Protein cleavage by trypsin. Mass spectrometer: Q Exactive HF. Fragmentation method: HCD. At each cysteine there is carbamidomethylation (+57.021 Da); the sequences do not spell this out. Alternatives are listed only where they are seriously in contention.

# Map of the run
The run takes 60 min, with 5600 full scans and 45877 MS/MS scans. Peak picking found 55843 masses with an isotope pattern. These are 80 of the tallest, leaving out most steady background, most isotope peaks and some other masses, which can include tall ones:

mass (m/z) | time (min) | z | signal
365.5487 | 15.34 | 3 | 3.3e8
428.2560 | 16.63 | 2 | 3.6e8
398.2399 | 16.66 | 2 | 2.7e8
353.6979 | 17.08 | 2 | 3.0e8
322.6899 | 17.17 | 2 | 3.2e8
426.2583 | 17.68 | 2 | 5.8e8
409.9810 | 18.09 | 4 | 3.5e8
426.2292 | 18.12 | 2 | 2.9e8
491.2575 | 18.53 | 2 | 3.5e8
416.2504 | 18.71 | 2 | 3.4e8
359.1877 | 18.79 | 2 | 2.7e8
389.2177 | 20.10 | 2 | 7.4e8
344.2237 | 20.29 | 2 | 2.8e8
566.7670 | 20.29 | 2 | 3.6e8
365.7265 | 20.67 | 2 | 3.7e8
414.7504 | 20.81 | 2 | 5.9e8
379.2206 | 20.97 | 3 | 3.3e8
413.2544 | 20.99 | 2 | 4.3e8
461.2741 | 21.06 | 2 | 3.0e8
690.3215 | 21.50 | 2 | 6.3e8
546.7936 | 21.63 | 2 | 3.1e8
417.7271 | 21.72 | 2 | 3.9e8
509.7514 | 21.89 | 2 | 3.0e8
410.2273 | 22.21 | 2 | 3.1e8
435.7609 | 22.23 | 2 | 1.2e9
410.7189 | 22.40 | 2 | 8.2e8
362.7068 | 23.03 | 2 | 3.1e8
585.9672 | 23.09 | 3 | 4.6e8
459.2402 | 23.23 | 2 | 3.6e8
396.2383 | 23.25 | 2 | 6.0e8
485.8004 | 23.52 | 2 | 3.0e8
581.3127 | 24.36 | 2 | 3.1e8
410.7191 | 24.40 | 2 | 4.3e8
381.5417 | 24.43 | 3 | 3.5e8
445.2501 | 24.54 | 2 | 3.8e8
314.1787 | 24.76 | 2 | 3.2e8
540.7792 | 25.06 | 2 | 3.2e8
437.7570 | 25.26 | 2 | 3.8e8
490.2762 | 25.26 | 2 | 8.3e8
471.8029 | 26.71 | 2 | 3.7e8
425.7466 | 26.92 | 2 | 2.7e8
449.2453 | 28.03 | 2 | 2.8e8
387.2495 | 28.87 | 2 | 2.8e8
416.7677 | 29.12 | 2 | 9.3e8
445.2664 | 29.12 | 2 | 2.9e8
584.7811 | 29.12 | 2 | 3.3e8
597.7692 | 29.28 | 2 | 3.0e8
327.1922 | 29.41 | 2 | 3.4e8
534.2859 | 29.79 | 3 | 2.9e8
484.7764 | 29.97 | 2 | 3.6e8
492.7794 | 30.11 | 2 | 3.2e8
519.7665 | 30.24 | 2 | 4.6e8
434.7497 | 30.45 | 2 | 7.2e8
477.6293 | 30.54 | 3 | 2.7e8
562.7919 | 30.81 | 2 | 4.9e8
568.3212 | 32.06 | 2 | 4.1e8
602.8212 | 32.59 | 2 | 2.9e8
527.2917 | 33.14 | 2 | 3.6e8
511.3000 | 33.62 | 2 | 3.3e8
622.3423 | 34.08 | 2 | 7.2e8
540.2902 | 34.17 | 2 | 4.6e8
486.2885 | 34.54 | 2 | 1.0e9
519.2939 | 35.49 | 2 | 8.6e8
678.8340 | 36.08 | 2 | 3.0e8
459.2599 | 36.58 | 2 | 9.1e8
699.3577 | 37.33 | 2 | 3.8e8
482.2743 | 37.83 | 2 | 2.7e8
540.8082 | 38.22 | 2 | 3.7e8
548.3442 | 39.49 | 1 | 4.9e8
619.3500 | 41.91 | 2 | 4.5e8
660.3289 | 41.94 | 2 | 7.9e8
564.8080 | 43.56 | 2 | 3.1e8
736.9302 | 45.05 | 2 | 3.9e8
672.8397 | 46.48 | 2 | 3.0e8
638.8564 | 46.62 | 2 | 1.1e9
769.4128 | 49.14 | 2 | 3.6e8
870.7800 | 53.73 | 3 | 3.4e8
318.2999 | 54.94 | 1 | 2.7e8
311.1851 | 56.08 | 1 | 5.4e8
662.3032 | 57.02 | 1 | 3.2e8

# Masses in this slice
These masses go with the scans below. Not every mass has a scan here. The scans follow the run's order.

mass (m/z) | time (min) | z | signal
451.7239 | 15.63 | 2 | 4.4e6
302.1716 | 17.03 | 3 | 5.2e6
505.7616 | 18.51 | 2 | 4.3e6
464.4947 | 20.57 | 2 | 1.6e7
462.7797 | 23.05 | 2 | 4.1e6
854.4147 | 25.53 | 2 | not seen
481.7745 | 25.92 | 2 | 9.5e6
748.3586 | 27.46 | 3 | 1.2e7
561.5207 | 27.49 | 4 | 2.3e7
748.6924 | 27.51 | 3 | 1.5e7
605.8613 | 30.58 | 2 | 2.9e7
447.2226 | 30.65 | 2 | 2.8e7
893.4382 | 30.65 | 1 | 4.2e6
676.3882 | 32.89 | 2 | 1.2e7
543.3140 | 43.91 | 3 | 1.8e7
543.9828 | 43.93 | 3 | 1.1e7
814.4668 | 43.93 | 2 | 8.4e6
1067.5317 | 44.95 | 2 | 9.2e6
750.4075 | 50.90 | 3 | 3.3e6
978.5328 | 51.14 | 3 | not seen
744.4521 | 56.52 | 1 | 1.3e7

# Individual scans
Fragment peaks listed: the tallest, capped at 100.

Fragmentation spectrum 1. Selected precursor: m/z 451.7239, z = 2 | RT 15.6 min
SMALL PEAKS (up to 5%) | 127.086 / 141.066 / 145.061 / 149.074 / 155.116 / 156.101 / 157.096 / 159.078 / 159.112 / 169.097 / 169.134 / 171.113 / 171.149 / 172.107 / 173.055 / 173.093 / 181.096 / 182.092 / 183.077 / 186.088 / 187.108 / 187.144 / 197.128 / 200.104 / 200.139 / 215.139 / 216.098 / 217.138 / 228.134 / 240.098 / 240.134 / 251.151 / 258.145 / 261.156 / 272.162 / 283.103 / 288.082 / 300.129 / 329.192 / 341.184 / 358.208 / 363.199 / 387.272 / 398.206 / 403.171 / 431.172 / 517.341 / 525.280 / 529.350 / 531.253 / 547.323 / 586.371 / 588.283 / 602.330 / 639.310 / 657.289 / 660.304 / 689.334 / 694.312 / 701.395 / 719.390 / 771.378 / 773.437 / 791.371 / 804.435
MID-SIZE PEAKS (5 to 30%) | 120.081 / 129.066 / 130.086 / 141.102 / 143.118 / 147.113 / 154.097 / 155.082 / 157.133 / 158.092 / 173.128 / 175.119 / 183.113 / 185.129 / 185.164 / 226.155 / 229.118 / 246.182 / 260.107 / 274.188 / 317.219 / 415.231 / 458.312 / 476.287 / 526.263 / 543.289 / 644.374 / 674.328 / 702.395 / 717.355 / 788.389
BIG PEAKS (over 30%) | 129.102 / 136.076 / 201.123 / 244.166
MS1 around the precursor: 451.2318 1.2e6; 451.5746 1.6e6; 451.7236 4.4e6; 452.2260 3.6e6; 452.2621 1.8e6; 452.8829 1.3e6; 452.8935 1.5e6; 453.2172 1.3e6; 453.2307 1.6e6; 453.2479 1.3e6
Likeliest peptide: DLMQGNPK
Estimated confidence: almost certain, 98%
Competing matches: none
Explained peaks: 147.113 is y(1) | 244.166 is y(2) | 358.208 is y(3) | 415.231 is y(4) | 543.289 is y(5) | 674.328 is y(6) | 229.118 is b(2) | 129.102 is y(1)-H2O | 130.086 is y(1)-NH3 | 226.155 is y(2)-H2O | 341.184 is y(3)-NH3 | 398.206 is y(4)-NH3 | 526.263 is y(5)-NH3 | 201.123 is a(2) | 300.129 is int. QGN | 431.172 is int. MQGN

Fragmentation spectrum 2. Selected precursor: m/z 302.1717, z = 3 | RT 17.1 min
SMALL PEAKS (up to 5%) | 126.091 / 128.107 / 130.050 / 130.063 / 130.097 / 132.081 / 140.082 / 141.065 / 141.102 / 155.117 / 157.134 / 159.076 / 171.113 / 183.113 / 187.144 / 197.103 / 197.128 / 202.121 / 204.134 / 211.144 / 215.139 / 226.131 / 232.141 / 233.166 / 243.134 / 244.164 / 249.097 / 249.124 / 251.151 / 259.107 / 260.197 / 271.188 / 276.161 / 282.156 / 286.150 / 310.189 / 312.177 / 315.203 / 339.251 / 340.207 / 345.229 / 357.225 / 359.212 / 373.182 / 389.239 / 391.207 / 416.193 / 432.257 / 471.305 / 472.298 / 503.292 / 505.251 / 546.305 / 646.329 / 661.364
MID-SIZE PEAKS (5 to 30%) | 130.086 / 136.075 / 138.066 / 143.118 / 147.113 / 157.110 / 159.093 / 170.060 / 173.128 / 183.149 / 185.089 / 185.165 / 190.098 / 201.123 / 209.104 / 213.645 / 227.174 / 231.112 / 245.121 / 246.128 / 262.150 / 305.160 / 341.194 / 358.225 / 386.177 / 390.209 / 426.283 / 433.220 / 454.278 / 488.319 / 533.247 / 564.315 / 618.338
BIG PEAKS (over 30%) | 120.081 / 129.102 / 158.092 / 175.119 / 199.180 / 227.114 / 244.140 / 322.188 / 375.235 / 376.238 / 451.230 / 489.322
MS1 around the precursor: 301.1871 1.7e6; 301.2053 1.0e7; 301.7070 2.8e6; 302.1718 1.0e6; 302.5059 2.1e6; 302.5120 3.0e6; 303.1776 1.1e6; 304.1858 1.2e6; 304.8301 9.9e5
Likeliest peptide: SRPLEFR
Estimated confidence: almost certain, 99%
Competing matches: none
Explained peaks: 175.119 is y(1) | 322.188 is y(2) | 451.230 is y(3) | 564.315 is y(4) | 661.364 is y(5) | 244.140 is b(2) | 341.194 is b(3) | 454.278 is b(4) | 157.110 is y(1)-H2O | 158.092 is y(1)-NH3 | 305.160 is y(2)-NH3 | 433.220 is y(3)-H2O | 546.305 is y(4)-H2O | 226.131 is b(2)-H2O | 227.114 is b(2)-NH3 | 426.283 is a(4) | 183.149 is int. PL-CO | 211.144 is int. PL | 215.139 is int. LE-CO | 243.134 is int. LE | 120.081 is imm. F

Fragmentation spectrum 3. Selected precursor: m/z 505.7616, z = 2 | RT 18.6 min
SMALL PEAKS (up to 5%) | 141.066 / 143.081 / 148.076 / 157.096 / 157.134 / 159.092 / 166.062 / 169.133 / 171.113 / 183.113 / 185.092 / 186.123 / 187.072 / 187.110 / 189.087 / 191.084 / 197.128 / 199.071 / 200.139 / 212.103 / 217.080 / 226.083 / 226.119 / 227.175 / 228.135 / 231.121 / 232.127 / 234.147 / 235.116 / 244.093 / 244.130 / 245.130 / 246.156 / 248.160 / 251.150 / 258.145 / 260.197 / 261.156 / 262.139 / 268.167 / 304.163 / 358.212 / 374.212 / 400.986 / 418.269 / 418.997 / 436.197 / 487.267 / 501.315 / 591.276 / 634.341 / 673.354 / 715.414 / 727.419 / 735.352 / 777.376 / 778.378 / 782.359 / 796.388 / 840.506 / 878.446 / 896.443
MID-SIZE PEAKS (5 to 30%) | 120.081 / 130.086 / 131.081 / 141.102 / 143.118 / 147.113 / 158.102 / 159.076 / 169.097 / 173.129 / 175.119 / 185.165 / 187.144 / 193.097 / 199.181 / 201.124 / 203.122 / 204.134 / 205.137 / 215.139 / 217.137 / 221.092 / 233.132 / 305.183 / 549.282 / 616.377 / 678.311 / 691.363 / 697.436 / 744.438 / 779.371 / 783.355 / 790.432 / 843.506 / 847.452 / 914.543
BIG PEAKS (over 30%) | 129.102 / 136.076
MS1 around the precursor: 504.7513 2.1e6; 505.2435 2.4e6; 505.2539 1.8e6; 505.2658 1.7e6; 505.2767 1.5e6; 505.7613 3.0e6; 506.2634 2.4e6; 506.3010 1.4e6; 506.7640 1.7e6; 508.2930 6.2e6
Likeliest peptide: YGVGESLGTK
Estimated confidence: almost certain, 99%
Competing matches: none
Explained peaks: 147.113 is y(1) | 248.160 is y(2) | 305.183 is y(3) | 418.269 is y(4) | 634.341 is y(6) | 691.363 is y(7) | 790.432 is y(8) | 847.452 is y(9) | 221.092 is b(2) | 129.102 is y(1)-H2O | 130.086 is y(1)-NH3 | 673.354 is y(7)-H2O | 193.097 is a(2) | 258.145 is int. SLG | 136.076 is imm. Y

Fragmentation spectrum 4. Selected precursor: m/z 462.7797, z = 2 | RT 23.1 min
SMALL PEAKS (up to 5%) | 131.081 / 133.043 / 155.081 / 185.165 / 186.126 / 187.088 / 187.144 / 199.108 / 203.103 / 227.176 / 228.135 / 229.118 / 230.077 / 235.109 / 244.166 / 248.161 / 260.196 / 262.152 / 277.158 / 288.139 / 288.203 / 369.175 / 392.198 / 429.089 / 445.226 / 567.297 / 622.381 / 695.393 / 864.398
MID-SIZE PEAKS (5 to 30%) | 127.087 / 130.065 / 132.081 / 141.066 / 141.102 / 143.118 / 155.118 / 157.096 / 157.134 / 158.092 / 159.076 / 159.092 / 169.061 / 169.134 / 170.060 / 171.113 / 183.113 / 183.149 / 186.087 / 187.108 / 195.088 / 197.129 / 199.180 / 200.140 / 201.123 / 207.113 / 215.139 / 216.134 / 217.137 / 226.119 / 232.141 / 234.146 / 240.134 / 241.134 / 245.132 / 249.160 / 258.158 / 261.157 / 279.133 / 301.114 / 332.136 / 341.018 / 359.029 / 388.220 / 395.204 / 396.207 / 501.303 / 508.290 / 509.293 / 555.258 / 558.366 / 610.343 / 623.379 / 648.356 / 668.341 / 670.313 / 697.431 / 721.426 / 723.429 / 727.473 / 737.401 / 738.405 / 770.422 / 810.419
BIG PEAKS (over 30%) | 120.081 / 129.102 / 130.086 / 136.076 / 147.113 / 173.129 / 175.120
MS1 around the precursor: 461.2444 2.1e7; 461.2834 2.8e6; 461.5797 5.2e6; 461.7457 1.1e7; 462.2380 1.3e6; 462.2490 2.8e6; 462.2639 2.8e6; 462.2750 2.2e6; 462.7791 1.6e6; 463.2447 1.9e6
Likeliest peptide: NIPVIGPSK
Estimated confidence: highly likely, 90%
Competing matches: none
Explained peaks: 147.113 is y(1) | 234.146 is y(2) | 388.220 is y(4) | 501.303 is y(5) | 697.431 is y(7) | 228.135 is b(2) | 129.102 is y(1)-H2O | 130.086 is y(1)-NH3 | 216.134 is y(2)-H2O | 200.140 is a(2)

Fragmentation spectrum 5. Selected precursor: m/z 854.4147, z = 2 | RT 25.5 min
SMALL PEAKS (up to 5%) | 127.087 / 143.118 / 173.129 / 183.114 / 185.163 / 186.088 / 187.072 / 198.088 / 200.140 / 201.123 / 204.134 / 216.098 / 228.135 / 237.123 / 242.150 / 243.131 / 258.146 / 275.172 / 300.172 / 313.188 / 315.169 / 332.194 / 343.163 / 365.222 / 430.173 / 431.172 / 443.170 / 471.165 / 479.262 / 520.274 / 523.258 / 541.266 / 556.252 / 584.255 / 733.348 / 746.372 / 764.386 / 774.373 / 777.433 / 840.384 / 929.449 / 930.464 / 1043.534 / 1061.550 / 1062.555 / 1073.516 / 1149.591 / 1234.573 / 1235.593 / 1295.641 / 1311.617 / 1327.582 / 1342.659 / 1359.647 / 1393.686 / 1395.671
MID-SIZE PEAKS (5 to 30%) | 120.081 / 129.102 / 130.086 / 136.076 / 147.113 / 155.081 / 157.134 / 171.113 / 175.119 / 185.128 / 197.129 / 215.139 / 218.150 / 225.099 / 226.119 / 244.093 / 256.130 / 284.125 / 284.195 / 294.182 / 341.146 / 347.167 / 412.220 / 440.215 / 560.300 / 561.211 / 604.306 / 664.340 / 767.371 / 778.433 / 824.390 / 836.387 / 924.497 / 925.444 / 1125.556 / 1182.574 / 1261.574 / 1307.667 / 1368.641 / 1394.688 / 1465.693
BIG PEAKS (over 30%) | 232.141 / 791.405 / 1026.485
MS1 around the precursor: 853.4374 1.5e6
Likeliest peptide: DLPAEGVTTGYGTVDGR
Estimated confidence: more likely than not, 75%
Competing matches: other (less likely, 25%)
Explained peaks: 175.119 is y(1) | 232.141 is y(2) | 347.167 is y(3) | 604.306 is y(6) | 767.371 is y(7) | 824.390 is y(8) | 925.444 is y(9) | 1026.485 is y(10) | 1125.556 is y(11) | 1182.574 is y(12) | 1311.617 is y(13) | 201.123 is a(2) | 258.146 is int. GVT | 136.076 is imm. Y

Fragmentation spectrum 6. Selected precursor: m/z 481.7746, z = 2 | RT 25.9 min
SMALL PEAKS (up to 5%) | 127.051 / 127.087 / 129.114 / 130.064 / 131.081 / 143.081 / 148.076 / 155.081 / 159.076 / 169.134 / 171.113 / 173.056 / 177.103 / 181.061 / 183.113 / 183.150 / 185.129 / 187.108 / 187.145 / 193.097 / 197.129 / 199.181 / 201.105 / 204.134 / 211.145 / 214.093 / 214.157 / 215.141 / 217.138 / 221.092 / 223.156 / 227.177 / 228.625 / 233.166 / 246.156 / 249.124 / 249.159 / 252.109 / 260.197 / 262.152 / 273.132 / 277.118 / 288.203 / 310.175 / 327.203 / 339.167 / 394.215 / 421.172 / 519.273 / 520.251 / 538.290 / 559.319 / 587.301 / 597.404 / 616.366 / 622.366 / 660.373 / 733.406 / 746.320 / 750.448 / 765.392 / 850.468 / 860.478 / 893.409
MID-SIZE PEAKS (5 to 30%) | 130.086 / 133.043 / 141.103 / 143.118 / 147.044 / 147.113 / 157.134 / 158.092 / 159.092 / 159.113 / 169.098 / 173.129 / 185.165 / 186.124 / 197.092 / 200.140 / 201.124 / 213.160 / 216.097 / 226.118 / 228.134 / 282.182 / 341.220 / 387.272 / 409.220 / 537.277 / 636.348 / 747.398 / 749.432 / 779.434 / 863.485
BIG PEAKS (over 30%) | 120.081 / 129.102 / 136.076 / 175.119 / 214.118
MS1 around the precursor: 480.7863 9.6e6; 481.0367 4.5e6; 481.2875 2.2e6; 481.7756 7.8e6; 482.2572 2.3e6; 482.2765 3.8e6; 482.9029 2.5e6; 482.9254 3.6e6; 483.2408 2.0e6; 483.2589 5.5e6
Likeliest peptide: VNLFINSR
Estimated confidence: about even, 45%
Competing matches: other (about even, 55%)
Explained peaks: 175.119 is y(1) | 262.152 is y(2) | 636.348 is y(5) | 749.432 is y(6) | 863.485 is y(7) | 214.118 is b(2) | 327.203 is b(3) | 158.092 is y(1)-NH3 | 197.092 is b(2)-NH3 | 310.175 is b(3)-NH3 | 186.124 is a(2) | 120.081 is imm. F | 129.114 is imm. R

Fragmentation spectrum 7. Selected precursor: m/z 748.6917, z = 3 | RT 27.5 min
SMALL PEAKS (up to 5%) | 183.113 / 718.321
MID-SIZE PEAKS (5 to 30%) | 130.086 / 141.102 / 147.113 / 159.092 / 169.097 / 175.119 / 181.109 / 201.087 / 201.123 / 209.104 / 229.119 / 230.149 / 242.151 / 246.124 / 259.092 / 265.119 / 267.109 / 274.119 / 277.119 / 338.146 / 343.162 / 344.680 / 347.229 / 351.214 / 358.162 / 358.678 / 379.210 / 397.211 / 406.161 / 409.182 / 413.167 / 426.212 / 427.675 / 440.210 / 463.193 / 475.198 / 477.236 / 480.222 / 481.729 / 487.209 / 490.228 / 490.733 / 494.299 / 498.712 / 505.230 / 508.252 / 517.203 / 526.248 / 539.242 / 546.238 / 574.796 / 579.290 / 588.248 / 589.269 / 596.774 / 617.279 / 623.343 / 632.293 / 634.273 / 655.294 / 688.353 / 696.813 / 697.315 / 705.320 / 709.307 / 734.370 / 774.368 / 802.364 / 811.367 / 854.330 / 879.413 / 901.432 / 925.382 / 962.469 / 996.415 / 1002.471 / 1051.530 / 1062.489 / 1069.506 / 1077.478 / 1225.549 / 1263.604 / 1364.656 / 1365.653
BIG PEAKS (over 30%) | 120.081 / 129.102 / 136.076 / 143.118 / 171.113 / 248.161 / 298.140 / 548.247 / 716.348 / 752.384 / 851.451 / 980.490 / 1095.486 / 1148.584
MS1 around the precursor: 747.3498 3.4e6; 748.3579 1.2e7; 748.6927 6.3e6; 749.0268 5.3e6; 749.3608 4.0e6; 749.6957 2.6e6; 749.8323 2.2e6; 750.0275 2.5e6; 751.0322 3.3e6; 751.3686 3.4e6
Likeliest peptide: VAAHEAHYTDPAEVEEFVTK at M+1
Estimated confidence: almost certain, 99%
Competing matches: none
Explained peaks: 147.113 is y(1) | 248.161 is y(2) | 347.229 is y(3) | 494.299 is y(4) | 623.343 is y(5) | 752.384 is y(6) | 851.451 is y(7) | 980.490 is y(8) | 1051.530 is y(9) | 1148.584 is y(10) | 574.796 is y(10)²⁺ | 1263.604 is y(11) | 1364.656 is y(12) | 171.113 is b(2) | 242.151 is b(3) | 379.210 is b(4) | 508.252 is b(5) | 579.290 is b(6) | 716.348 is b(7) | 358.678 is b(7)²⁺ | 879.413 is b(8) | 440.210 is b(8)²⁺ | 490.733 is b(9)²⁺ | 1095.486 is b(10) | 548.247 is b(10)²⁺ | 596.774 is b(11)²⁺ | 632.293 is b(12)²⁺ | 696.813 is b(13)²⁺ | 129.102 is y(1)-H2O | 130.086 is y(1)-NH3 | 230.149 is y(2)-H2O | 734.370 is y(6)-H2O | 481.729 is b(9)-H2O²⁺ | 1077.478 is b(10)-H2O | 539.242 is b(10)-H2O²⁺ | 143.118 is a(2) | 351.214 is a(4) | 688.353 is a(7) | 141.102 is int. PA-CO | 169.097 is int. PA | 181.109 is int. AH-CO | 183.113 is int. VT-H2O | 201.087 is int. EA | 201.123 is int. VT | 209.104 is int. AH | 229.119 is int. EV | 259.092 is int. EE | 265.119 is int. YT | 267.109 is int. HE | 277.119 is int. EF | 298.140 is int. PAE | 338.146 is int. AHE | 358.162 is int. EVE | 397.211 is int. PAEV | 406.161 is int. EEF | 409.182 is int. AAHE | 413.167 is int. DPAE | 477.236 is int. EFVT | 505.230 is int. VEEF | 517.203 is int. HYTD | 526.248 is int. PAEVE | 655.294 is int. PAEVEE | 120.081 is imm. F | 136.076 is imm. Y | 697.315 is b(13)²⁺ M+1 | 1365.653 is y(12) M+1

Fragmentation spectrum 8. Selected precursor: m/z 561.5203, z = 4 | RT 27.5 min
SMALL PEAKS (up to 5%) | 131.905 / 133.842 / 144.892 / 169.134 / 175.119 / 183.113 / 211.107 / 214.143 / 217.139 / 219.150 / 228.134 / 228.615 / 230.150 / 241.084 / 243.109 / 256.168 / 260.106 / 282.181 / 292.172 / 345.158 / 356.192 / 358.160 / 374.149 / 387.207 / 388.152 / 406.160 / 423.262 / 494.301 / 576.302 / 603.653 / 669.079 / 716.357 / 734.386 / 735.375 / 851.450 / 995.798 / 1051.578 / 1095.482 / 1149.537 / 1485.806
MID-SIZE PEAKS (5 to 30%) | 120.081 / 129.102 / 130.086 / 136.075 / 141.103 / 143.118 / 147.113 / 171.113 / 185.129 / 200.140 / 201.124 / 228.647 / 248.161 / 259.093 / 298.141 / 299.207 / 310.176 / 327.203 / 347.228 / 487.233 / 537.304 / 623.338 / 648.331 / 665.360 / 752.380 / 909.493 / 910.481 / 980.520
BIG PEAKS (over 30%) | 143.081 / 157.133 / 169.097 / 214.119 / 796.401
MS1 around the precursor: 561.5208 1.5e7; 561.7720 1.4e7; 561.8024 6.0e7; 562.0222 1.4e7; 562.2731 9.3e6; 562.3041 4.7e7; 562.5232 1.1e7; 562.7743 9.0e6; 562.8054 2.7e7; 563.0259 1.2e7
Likeliest peptide: VAAHEAHYTDPAEVEEFVTK
Estimated confidence: almost certain, 99%
Competing matches: none
Explained peaks: 147.113 is y(1) | 248.161 is y(2) | 347.228 is y(3) | 494.301 is y(4) | 623.338 is y(5) | 752.380 is y(6) | 851.450 is y(7) | 171.113 is b(2) | 716.357 is b(7) | 1095.482 is b(10) | 129.102 is y(1)-H2O | 130.086 is y(1)-NH3 | 230.150 is y(2)-H2O | 143.118 is a(2) | 298.141 is int. PAE | 358.160 is int. EVE | 388.152 is int. EEF-H2O | 406.160 is int. EEF | 120.081 is imm. F | 136.075 is imm. Y
Further peaks fit a co-eluting peptide: AAALMQNLYK/2 at m/z 561.80, with 143.081 is b(2) | 214.119 is b(3) | 310.176 is y(2) | 327.203 is b(4) | 423.262 is y(3) | 537.304 is y(4) | 665.360 is y(5) | 796.401 is y(6) | 980.520 is y(8)

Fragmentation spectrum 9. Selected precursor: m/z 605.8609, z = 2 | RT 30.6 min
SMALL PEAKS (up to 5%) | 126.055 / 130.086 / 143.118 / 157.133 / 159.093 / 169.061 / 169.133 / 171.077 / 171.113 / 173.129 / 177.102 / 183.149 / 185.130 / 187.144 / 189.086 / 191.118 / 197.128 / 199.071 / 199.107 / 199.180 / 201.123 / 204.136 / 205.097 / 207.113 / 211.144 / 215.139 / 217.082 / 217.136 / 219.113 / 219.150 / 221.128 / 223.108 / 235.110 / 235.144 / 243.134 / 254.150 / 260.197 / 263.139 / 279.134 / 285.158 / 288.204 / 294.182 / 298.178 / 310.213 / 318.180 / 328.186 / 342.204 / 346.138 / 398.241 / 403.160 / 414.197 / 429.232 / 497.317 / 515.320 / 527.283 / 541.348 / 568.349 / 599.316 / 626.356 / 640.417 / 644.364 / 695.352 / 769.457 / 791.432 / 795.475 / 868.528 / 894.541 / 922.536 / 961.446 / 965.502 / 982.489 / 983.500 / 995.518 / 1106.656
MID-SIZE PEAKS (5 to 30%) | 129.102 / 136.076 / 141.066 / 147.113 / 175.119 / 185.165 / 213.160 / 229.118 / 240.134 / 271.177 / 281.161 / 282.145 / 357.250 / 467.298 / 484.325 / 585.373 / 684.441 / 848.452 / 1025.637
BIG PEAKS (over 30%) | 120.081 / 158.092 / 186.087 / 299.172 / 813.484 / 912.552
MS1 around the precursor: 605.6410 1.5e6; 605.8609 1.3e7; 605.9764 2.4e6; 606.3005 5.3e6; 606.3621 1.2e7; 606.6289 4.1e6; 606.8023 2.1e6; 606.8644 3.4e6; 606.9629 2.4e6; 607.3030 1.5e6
Likeliest peptide: NAIVEVTPVLR
Estimated confidence: almost certain, 99%
Competing matches: none
Explained peaks: 175.119 is y(1) | 288.204 is y(2) | 484.325 is y(4) | 585.373 is y(5) | 684.441 is y(6) | 813.484 is y(7) | 912.552 is y(8) | 1025.637 is y(9) | 186.087 is b(2) | 299.172 is b(3) | 398.241 is b(4) | 527.283 is b(5) | 626.356 is b(6) | 467.298 is y(4)-NH3 | 568.349 is y(5)-NH3 | 795.475 is y(7)-H2O | 894.541 is y(8)-H2O | 169.061 is b(2)-NH3 | 281.161 is b(3)-H2O | 282.145 is b(3)-NH3 | 158.092 is a(2) | 271.177 is a(3) | 157.133 is int. AI-CO | 169.133 is int. PV-CO | 171.113 is int. TP-CO | 173.129 is int. VT-CO | 185.130 is int. AI | 185.165 is int. IV-CO | 197.128 is int. PV | 199.107 is int. TP | 201.123 is int. VT | 213.160 is int. IV | 229.118 is int. VE | 298.178 is int. VTP | 310.213 is int. PVL | 328.186 is int. VEV | 342.204 is int. IVE | 429.232 is int. VEVT

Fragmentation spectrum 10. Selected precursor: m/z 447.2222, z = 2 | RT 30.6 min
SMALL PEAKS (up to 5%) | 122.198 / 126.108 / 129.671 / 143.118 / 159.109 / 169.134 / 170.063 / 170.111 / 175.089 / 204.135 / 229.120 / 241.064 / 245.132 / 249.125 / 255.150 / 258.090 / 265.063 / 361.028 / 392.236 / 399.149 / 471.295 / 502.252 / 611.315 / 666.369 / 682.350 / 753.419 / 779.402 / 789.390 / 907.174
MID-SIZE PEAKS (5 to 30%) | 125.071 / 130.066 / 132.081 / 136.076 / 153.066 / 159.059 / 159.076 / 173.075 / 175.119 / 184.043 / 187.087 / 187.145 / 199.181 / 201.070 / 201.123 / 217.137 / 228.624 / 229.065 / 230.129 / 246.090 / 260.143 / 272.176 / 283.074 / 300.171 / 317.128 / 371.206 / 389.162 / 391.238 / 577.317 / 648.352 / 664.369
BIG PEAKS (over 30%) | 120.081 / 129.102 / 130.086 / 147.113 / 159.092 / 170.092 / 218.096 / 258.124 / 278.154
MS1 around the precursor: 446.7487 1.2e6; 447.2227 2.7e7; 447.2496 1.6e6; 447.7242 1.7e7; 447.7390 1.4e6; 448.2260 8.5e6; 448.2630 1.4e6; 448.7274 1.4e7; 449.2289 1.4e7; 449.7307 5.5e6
Likeliest peptide: NMAWIMK
Estimated confidence: almost certain, 99%
Competing matches: none
Explained peaks: 147.113 is y(1) | 278.154 is y(2) | 391.238 is y(3) | 577.317 is y(4) | 648.352 is y(5) | 779.402 is y(6) | 246.090 is b(2) | 317.128 is b(3) | 129.102 is y(1)-H2O | 130.086 is y(1)-NH3 | 260.143 is y(2)-H2O | 229.065 is b(2)-NH3 | 218.096 is a(2) | 371.206 is int. AWI | 389.162 is int. MAW | 502.252 is int. MAWI | 159.092 is imm. W

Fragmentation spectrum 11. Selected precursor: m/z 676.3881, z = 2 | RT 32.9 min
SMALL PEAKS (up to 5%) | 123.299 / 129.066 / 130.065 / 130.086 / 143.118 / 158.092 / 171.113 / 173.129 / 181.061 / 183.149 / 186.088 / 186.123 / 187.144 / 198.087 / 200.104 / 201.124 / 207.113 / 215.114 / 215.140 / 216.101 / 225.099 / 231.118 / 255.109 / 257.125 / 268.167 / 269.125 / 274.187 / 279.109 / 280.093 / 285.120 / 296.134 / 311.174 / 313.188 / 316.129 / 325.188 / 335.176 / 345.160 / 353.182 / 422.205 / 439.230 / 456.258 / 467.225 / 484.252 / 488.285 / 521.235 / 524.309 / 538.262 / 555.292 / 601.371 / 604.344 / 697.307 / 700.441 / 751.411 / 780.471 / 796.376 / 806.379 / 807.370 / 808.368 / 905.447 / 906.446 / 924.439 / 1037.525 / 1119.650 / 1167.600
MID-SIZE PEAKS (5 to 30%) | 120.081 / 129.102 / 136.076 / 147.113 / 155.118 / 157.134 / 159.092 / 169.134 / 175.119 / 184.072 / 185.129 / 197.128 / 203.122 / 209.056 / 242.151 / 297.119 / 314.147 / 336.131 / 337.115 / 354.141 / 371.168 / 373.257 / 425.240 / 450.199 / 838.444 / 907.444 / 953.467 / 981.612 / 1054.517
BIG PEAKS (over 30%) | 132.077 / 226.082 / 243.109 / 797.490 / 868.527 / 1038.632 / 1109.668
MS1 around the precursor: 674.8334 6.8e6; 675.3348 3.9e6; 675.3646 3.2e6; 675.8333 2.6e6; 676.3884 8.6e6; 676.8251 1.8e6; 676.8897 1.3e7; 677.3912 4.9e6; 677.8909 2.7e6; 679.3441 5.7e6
Likeliest peptide: NQAGLAPVIDVVR
Estimated confidence: almost certain, 99%
Competing matches: none
Explained peaks: 175.119 is y(1) | 274.187 is y(2) | 373.257 is y(3) | 488.285 is y(4) | 601.371 is y(5) | 700.441 is y(6) | 797.490 is y(7) | 868.527 is y(8) | 981.612 is y(9) | 1038.632 is y(10) | 1109.668 is y(11) | 243.109 is b(2) | 314.147 is b(3) | 371.168 is b(4) | 484.252 is b(5) | 555.292 is b(6) | 751.411 is b(8) | 158.092 is y(1)-NH3 | 780.471 is y(7)-NH3 | 225.099 is b(2)-H2O | 226.082 is b(2)-NH3 | 296.134 is b(3)-H2O | 297.119 is b(3)-NH3 | 354.141 is b(4)-NH3 | 467.225 is b(5)-NH3 | 538.262 is b(6)-NH3 | 215.114 is a(2) | 456.258 is a(5) | 129.066 is int. AG | 143.118 is int. GL-CO | 169.134 is int. PV-CO | 171.113 is int. GL | 197.128 is int. PV | 200.104 is int. QA | 242.151 is int. AGL | 257.125 is int. QAG | 268.167 is int. APV | 313.188 is int. AGLA | 425.240 is int. PVID | 524.309 is int. PVIDV
Further peaks fit a co-eluting peptide: AIITDSFSGLTAR/2 at m/z 676.36, with 185.129 is b(2) | 604.344 is y(6) | 838.444 is y(8) | 953.467 is y(9) | 1054.517 is y(10) | 1167.600 is y(11)

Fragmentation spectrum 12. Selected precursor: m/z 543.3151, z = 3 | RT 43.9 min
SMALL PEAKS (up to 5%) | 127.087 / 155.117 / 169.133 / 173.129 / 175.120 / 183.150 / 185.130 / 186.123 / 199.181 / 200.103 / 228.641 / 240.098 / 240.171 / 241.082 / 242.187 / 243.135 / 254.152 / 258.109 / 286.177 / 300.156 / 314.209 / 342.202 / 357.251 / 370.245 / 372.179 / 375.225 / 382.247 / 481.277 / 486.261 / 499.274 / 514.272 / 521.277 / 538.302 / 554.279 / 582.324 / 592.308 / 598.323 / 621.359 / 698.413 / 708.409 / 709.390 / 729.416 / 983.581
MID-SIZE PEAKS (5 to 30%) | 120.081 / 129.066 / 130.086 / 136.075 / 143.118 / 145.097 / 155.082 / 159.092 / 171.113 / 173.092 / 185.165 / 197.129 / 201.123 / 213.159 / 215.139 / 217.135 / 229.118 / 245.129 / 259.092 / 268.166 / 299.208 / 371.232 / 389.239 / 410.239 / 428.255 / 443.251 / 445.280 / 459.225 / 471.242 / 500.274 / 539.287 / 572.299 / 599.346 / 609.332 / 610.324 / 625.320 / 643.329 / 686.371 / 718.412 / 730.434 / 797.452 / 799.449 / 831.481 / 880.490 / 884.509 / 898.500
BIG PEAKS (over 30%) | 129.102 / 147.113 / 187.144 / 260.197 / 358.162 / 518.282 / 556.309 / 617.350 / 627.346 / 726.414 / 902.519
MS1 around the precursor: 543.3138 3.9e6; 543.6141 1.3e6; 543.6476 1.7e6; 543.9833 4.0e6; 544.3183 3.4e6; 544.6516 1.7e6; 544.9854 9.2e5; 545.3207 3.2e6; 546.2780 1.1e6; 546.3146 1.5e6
Likeliest peptide: KGIEQAVATLVEEIK
Estimated confidence: almost certain, 99%
Competing matches: none
Explained peaks: 147.113 is y(1) | 260.197 is y(2) | 389.239 is y(3) | 518.282 is y(4) | 617.350 is y(5) | 730.434 is y(6) | 831.481 is y(7) | 902.519 is y(8) | 186.123 is b(2) | 299.208 is b(3) | 556.309 is b(5) | 627.346 is b(6) | 726.414 is b(7) | 797.452 is b(8) | 898.500 is b(9) | 129.102 is y(1)-H2O | 130.086 is y(1)-NH3 | 242.187 is y(2)-H2O | 371.232 is y(3)-H2O | 500.274 is y(4)-H2O | 599.346 is y(5)-H2O | 884.509 is y(8)-H2O | 443.251 is y(8)-NH3²⁺ | 983.581 is y(9)-H2O | 410.239 is b(4)-H2O | 538.302 is b(5)-H2O | 539.287 is b(5)-NH3 | 609.332 is b(6)-H2O | 610.324 is b(6)-NH3 | 708.409 is b(7)-H2O | 709.390 is b(7)-NH3 | 880.490 is b(9)-H2O | 143.118 is int. GI-CO | 145.097 is int. AT-CO | 155.082 is int. AT-H2O | 171.113 is int. GI | 173.092 is int. AT | 185.165 is int. LV-CO | 187.144 is int. TL-CO | 197.129 is int. TL-H2O | 200.103 is int. QA | 201.123 is int. VE-CO | 213.159 is int. LV | 215.139 is int. TL | 229.118 is int. VE | 240.098 is int. EQ-H2O | 241.082 is int. EE-H2O | 243.135 is int. IE | 258.109 is int. EQ | 259.092 is int. EE | 268.166 is int. ATL-H2O | 286.177 is int. ATL | 300.156 is int. GIE | 314.209 is int. TLV | 342.202 is int. LVE | 358.162 is int. VEE | 372.179 is int. EEI | 471.242 is int. LVEE

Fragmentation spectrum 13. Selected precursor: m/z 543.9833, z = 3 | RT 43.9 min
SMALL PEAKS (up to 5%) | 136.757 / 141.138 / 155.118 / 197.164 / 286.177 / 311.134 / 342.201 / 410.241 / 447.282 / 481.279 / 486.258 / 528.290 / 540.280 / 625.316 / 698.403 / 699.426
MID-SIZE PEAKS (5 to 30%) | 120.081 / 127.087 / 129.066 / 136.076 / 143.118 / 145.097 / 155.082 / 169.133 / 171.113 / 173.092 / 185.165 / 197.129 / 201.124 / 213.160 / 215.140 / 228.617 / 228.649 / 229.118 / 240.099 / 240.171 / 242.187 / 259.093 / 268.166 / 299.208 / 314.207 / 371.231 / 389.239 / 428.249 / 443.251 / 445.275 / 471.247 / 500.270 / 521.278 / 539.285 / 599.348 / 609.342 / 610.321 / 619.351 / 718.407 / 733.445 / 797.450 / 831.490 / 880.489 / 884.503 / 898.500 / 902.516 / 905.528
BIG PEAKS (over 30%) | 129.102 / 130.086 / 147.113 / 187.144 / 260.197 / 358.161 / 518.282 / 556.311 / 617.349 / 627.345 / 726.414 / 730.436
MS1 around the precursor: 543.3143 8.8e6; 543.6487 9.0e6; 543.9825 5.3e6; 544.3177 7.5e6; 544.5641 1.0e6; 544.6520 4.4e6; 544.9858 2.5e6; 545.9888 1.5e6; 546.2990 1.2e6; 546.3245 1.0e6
Likeliest peptide: KGIEQAVATLVEEIK at M+2
Estimated confidence: almost certain, 99%
Competing matches: none
Explained peaks: 147.113 is y(1) | 260.197 is y(2) | 389.239 is y(3) | 518.282 is y(4) | 617.349 is y(5) | 730.436 is y(6) | 831.490 is y(7) | 902.516 is y(8) | 299.208 is b(3) | 428.249 is b(4) | 556.311 is b(5) | 627.345 is b(6) | 726.414 is b(7) | 797.450 is b(8) | 898.500 is b(9) | 129.102 is y(1)-H2O | 130.086 is y(1)-NH3 | 242.187 is y(2)-H2O | 371.231 is y(3)-H2O | 500.270 is y(4)-H2O | 884.503 is y(8)-H2O | 443.251 is y(8)-NH3²⁺ | 410.241 is b(4)-H2O | 539.285 is b(5)-NH3 | 609.342 is b(6)-H2O | 610.321 is b(6)-NH3 | 880.489 is b(9)-H2O | 599.348 is a(6) | 143.118 is int. GI-CO | 145.097 is int. AT-CO | 155.082 is int. AT-H2O | 171.113 is int. GI | 173.092 is int. AT | 185.165 is int. LV-CO | 187.144 is int. TL-CO | 197.129 is int. TL-H2O | 201.124 is int. VE-CO | 213.160 is int. LV | 215.140 is int. TL | 229.118 is int. VE | 259.093 is int. EE | 268.166 is int. ATL-H2O | 286.177 is int. ATL | 314.207 is int. TLV | 342.201 is int. LVE | 358.161 is int. VEE | 471.247 is int. LVEE

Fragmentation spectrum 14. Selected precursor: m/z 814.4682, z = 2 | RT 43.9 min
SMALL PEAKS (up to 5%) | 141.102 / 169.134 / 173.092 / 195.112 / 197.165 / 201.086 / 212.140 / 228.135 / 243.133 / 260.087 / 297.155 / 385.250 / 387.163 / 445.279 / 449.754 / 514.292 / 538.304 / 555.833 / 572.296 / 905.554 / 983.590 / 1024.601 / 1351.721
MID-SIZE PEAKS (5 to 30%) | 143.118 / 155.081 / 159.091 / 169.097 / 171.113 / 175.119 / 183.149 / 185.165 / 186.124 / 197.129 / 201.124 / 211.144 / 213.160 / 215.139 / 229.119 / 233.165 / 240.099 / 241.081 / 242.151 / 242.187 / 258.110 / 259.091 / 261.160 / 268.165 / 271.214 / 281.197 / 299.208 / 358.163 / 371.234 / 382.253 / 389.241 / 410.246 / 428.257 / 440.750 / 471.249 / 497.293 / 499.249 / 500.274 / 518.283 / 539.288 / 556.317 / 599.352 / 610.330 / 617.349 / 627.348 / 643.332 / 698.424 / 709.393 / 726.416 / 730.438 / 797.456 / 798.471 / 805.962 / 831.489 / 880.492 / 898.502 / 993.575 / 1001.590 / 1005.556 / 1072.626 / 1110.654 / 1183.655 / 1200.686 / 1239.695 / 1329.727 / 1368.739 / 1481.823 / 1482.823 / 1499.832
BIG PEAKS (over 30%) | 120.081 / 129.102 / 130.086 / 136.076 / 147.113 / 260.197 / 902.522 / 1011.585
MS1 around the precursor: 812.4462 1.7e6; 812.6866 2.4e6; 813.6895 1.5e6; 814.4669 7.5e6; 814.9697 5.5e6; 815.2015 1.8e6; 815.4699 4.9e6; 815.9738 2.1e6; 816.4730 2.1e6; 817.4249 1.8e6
The same neutral mass as scan 12, at another charge and at about the same time. The peaks in common include that scan's y(1), y(2), y(3), y(4), y(5), y(6), y(7) and y(8).
Likeliest peptide: KGIEQAVATLVEEIK
Estimated confidence: almost certain, 99%
Competing matches: none
Explained peaks: 147.113 is y(1) | 260.197 is y(2) | 389.241 is y(3) | 518.283 is y(4) | 617.349 is y(5) | 730.438 is y(6) | 831.489 is y(7) | 902.522 is y(8) | 1001.590 is y(9) | 1072.626 is y(10) | 1200.686 is y(11) | 1329.727 is y(12) | 1499.832 is y(14) | 186.124 is b(2) | 299.208 is b(3) | 627.348 is b(6) | 726.416 is b(7) | 797.456 is b(8) | 898.502 is b(9) | 449.754 is b(9)²⁺ | 1011.585 is b(10) | 1110.654 is b(11) | 555.833 is b(11)²⁺ | 1239.695 is b(12) | 1368.739 is b(13) | 1481.823 is b(14) | 129.102 is y(1)-H2O | 130.086 is y(1)-NH3 | 242.187 is y(2)-H2O | 500.274 is y(4)-H2O | 1183.655 is y(11)-NH3 | 169.097 is b(2)-NH3 | 281.197 is b(3)-H2O | 538.304 is b(5)-H2O | 539.288 is b(5)-NH3 | 709.393 is b(7)-NH3 | 880.492 is b(9)-H2O | 440.750 is b(9)-H2O²⁺ | 993.575 is b(10)-H2O | 497.293 is b(10)-H2O²⁺ | 1351.721 is b(13)-NH3 | 271.214 is a(3) | 599.352 is a(6) | 698.424 is a(7) | 983.590 is a(10) | 805.962 is precursor-NH3²⁺ | 143.118 is int. GI-CO | 155.081 is int. AT-H2O | 171.113 is int. GI | 173.092 is int. AT | 185.165 is int. LV-CO | 197.129 is int. TL-H2O | 201.124 is int. VE-CO | 213.160 is int. LV | 215.139 is int. TL | 229.119 is int. VE | 240.099 is int. EQ-H2O | 241.081 is int. EE-H2O | 242.151 is int. AVA | 243.133 is int. IE | 258.110 is int. EQ | 259.091 is int. EE | 358.163 is int. VEE | 471.249 is int. LVEE | 1482.823 is b(14) M+1

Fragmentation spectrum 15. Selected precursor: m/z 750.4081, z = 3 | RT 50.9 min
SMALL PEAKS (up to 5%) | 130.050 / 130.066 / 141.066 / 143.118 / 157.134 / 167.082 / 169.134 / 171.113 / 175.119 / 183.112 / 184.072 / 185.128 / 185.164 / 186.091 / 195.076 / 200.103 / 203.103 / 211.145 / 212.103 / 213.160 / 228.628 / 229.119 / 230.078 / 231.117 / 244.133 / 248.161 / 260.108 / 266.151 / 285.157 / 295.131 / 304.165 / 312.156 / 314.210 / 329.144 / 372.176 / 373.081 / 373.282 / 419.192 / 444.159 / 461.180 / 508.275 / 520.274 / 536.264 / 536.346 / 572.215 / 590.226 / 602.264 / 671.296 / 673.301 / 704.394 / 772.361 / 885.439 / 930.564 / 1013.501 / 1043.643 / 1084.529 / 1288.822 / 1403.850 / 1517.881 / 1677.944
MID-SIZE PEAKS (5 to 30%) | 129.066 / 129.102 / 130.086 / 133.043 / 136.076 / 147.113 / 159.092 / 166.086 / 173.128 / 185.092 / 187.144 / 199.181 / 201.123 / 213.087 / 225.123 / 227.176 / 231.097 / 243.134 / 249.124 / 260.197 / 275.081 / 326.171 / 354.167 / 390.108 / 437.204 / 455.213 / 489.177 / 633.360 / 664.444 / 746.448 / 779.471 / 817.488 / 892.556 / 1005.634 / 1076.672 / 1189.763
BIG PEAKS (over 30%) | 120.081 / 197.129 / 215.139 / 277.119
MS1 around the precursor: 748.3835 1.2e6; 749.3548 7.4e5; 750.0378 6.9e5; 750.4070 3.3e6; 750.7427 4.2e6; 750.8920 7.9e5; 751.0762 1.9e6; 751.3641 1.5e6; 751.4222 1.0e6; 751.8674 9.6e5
Likeliest peptide: ELETVCNDVLALLDKYLIK
Estimated confidence: almost certain, 99%
Competing matches: none
Explained peaks: 147.113 is y(1) | 260.197 is y(2) | 373.282 is y(3) | 187.144 is y(3)²⁺ | 536.346 is y(4) | 664.444 is y(5) | 779.471 is y(6) | 892.556 is y(7) | 1005.634 is y(8) | 1076.672 is y(9) | 1189.763 is y(10) | 1288.822 is y(11) | 1403.850 is y(12) | 1517.881 is y(13) | 243.134 is b(2) | 372.176 is b(3) | 129.102 is y(1)-H2O | 130.086 is y(1)-NH3 | 225.123 is b(2)-H2O | 354.167 is b(3)-H2O | 455.213 is b(4)-H2O | 215.139 is a(2) | 329.144 is int. NDV | 390.108 is int. CND | 489.177 is int. VCND | 520.274 is int. LDKY | 133.043 is imm. C(cam) | 136.076 is imm. Y

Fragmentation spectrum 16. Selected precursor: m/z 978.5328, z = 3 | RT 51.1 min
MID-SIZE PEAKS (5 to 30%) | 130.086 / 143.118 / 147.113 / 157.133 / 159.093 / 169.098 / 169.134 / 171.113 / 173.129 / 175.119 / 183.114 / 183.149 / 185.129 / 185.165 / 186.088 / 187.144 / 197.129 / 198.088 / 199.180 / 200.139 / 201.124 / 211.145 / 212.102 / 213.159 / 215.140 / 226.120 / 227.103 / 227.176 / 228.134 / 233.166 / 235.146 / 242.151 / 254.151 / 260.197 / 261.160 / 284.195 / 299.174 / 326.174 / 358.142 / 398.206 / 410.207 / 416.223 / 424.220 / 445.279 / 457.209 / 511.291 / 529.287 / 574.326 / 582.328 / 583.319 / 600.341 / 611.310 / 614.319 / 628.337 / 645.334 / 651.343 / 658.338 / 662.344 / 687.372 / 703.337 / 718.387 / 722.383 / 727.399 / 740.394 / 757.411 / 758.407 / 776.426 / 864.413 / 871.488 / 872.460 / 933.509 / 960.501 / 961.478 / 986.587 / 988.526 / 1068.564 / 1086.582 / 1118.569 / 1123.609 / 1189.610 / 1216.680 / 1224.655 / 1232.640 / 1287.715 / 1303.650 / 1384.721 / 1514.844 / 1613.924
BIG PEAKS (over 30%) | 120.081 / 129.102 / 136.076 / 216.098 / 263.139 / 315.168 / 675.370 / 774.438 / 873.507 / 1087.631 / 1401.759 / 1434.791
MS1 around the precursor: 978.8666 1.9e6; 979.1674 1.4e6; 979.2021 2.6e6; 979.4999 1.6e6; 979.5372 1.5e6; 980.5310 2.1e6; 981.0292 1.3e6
Likeliest peptide: TNVTIASALNTYAVLNAETLVVTENALK
Estimated confidence: almost certain, 99%
Competing matches: none
Explained peaks: 147.113 is y(1) | 260.197 is y(2) | 445.279 is y(4) | 574.326 is y(5) | 675.370 is y(6) | 774.438 is y(7) | 873.507 is y(8) | 986.587 is y(9) | 1087.631 is y(10) | 1216.680 is y(11) | 1287.715 is y(12) | 1401.759 is y(13) | 1514.844 is y(14) | 1613.924 is y(15) | 216.098 is b(2) | 315.168 is b(3) | 600.341 is b(6) | 687.372 is b(7) | 758.407 is b(8) | 871.488 is b(9) | 1086.582 is b(11) | 129.102 is y(1)-H2O | 130.086 is y(1)-NH3 | 658.338 is y(6)-NH3 | 757.411 is y(7)-NH3 | 1384.721 is y(13)-NH3 | 198.088 is b(2)-H2O | 398.206 is b(4)-H2O | 511.291 is b(5)-H2O | 582.328 is b(6)-H2O | 583.319 is b(6)-NH3 | 740.394 is b(8)-H2O | 1068.564 is b(11)-H2O | 1303.650 is b(13)-NH3 | 143.118 is int. AV-CO | 157.133 is int. IA-CO | 171.113 is int. AV | 173.129 is int. VT-CO | 183.114 is int. VT-H2O | 185.129 is int. IA | 185.165 is int. VL-CO | 186.088 is int. NA | 187.144 is int. TI-CO | 197.129 is int. TI-H2O | 200.139 is int. LN-CO | 201.124 is int. VT | 213.159 is int. VL | 215.140 is int. TI | 228.134 is int. LN | 284.195 is int. AVL | 299.174 is int. ALN | 136.076 is imm. Y

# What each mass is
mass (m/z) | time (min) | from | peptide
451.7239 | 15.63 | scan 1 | DLMQGNPK
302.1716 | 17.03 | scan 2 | SRPLEFR
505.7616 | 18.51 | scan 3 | YGVGESLGTK
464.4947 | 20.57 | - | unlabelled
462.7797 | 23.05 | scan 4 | NIPVIGPSK
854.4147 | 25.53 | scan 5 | DLPAEGVTTGYGTVDGR (uncertain)
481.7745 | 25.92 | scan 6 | VNLFINSR (only a guess)
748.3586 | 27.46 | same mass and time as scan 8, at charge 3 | VAAHEAHYTDPAEVEEFVTK
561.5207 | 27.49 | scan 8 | VAAHEAHYTDPAEVEEFVTK
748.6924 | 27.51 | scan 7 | VAAHEAHYTDPAEVEEFVTK at M+1
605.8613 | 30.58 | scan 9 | NAIVEVTPVLR
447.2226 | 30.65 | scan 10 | NMAWIMK
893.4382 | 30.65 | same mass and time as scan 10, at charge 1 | NMAWIMK
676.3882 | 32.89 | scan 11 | NQAGLAPVIDVVR
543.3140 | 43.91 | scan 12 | KGIEQAVATLVEEIK
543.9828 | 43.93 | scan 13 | KGIEQAVATLVEEIK at M+2
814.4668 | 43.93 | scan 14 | KGIEQAVATLVEEIK
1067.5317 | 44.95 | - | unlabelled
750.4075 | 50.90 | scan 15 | ELETVCNDVLALLDKYLIK
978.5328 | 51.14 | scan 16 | TNVTIASALNTYAVLNAETLVVTENALK
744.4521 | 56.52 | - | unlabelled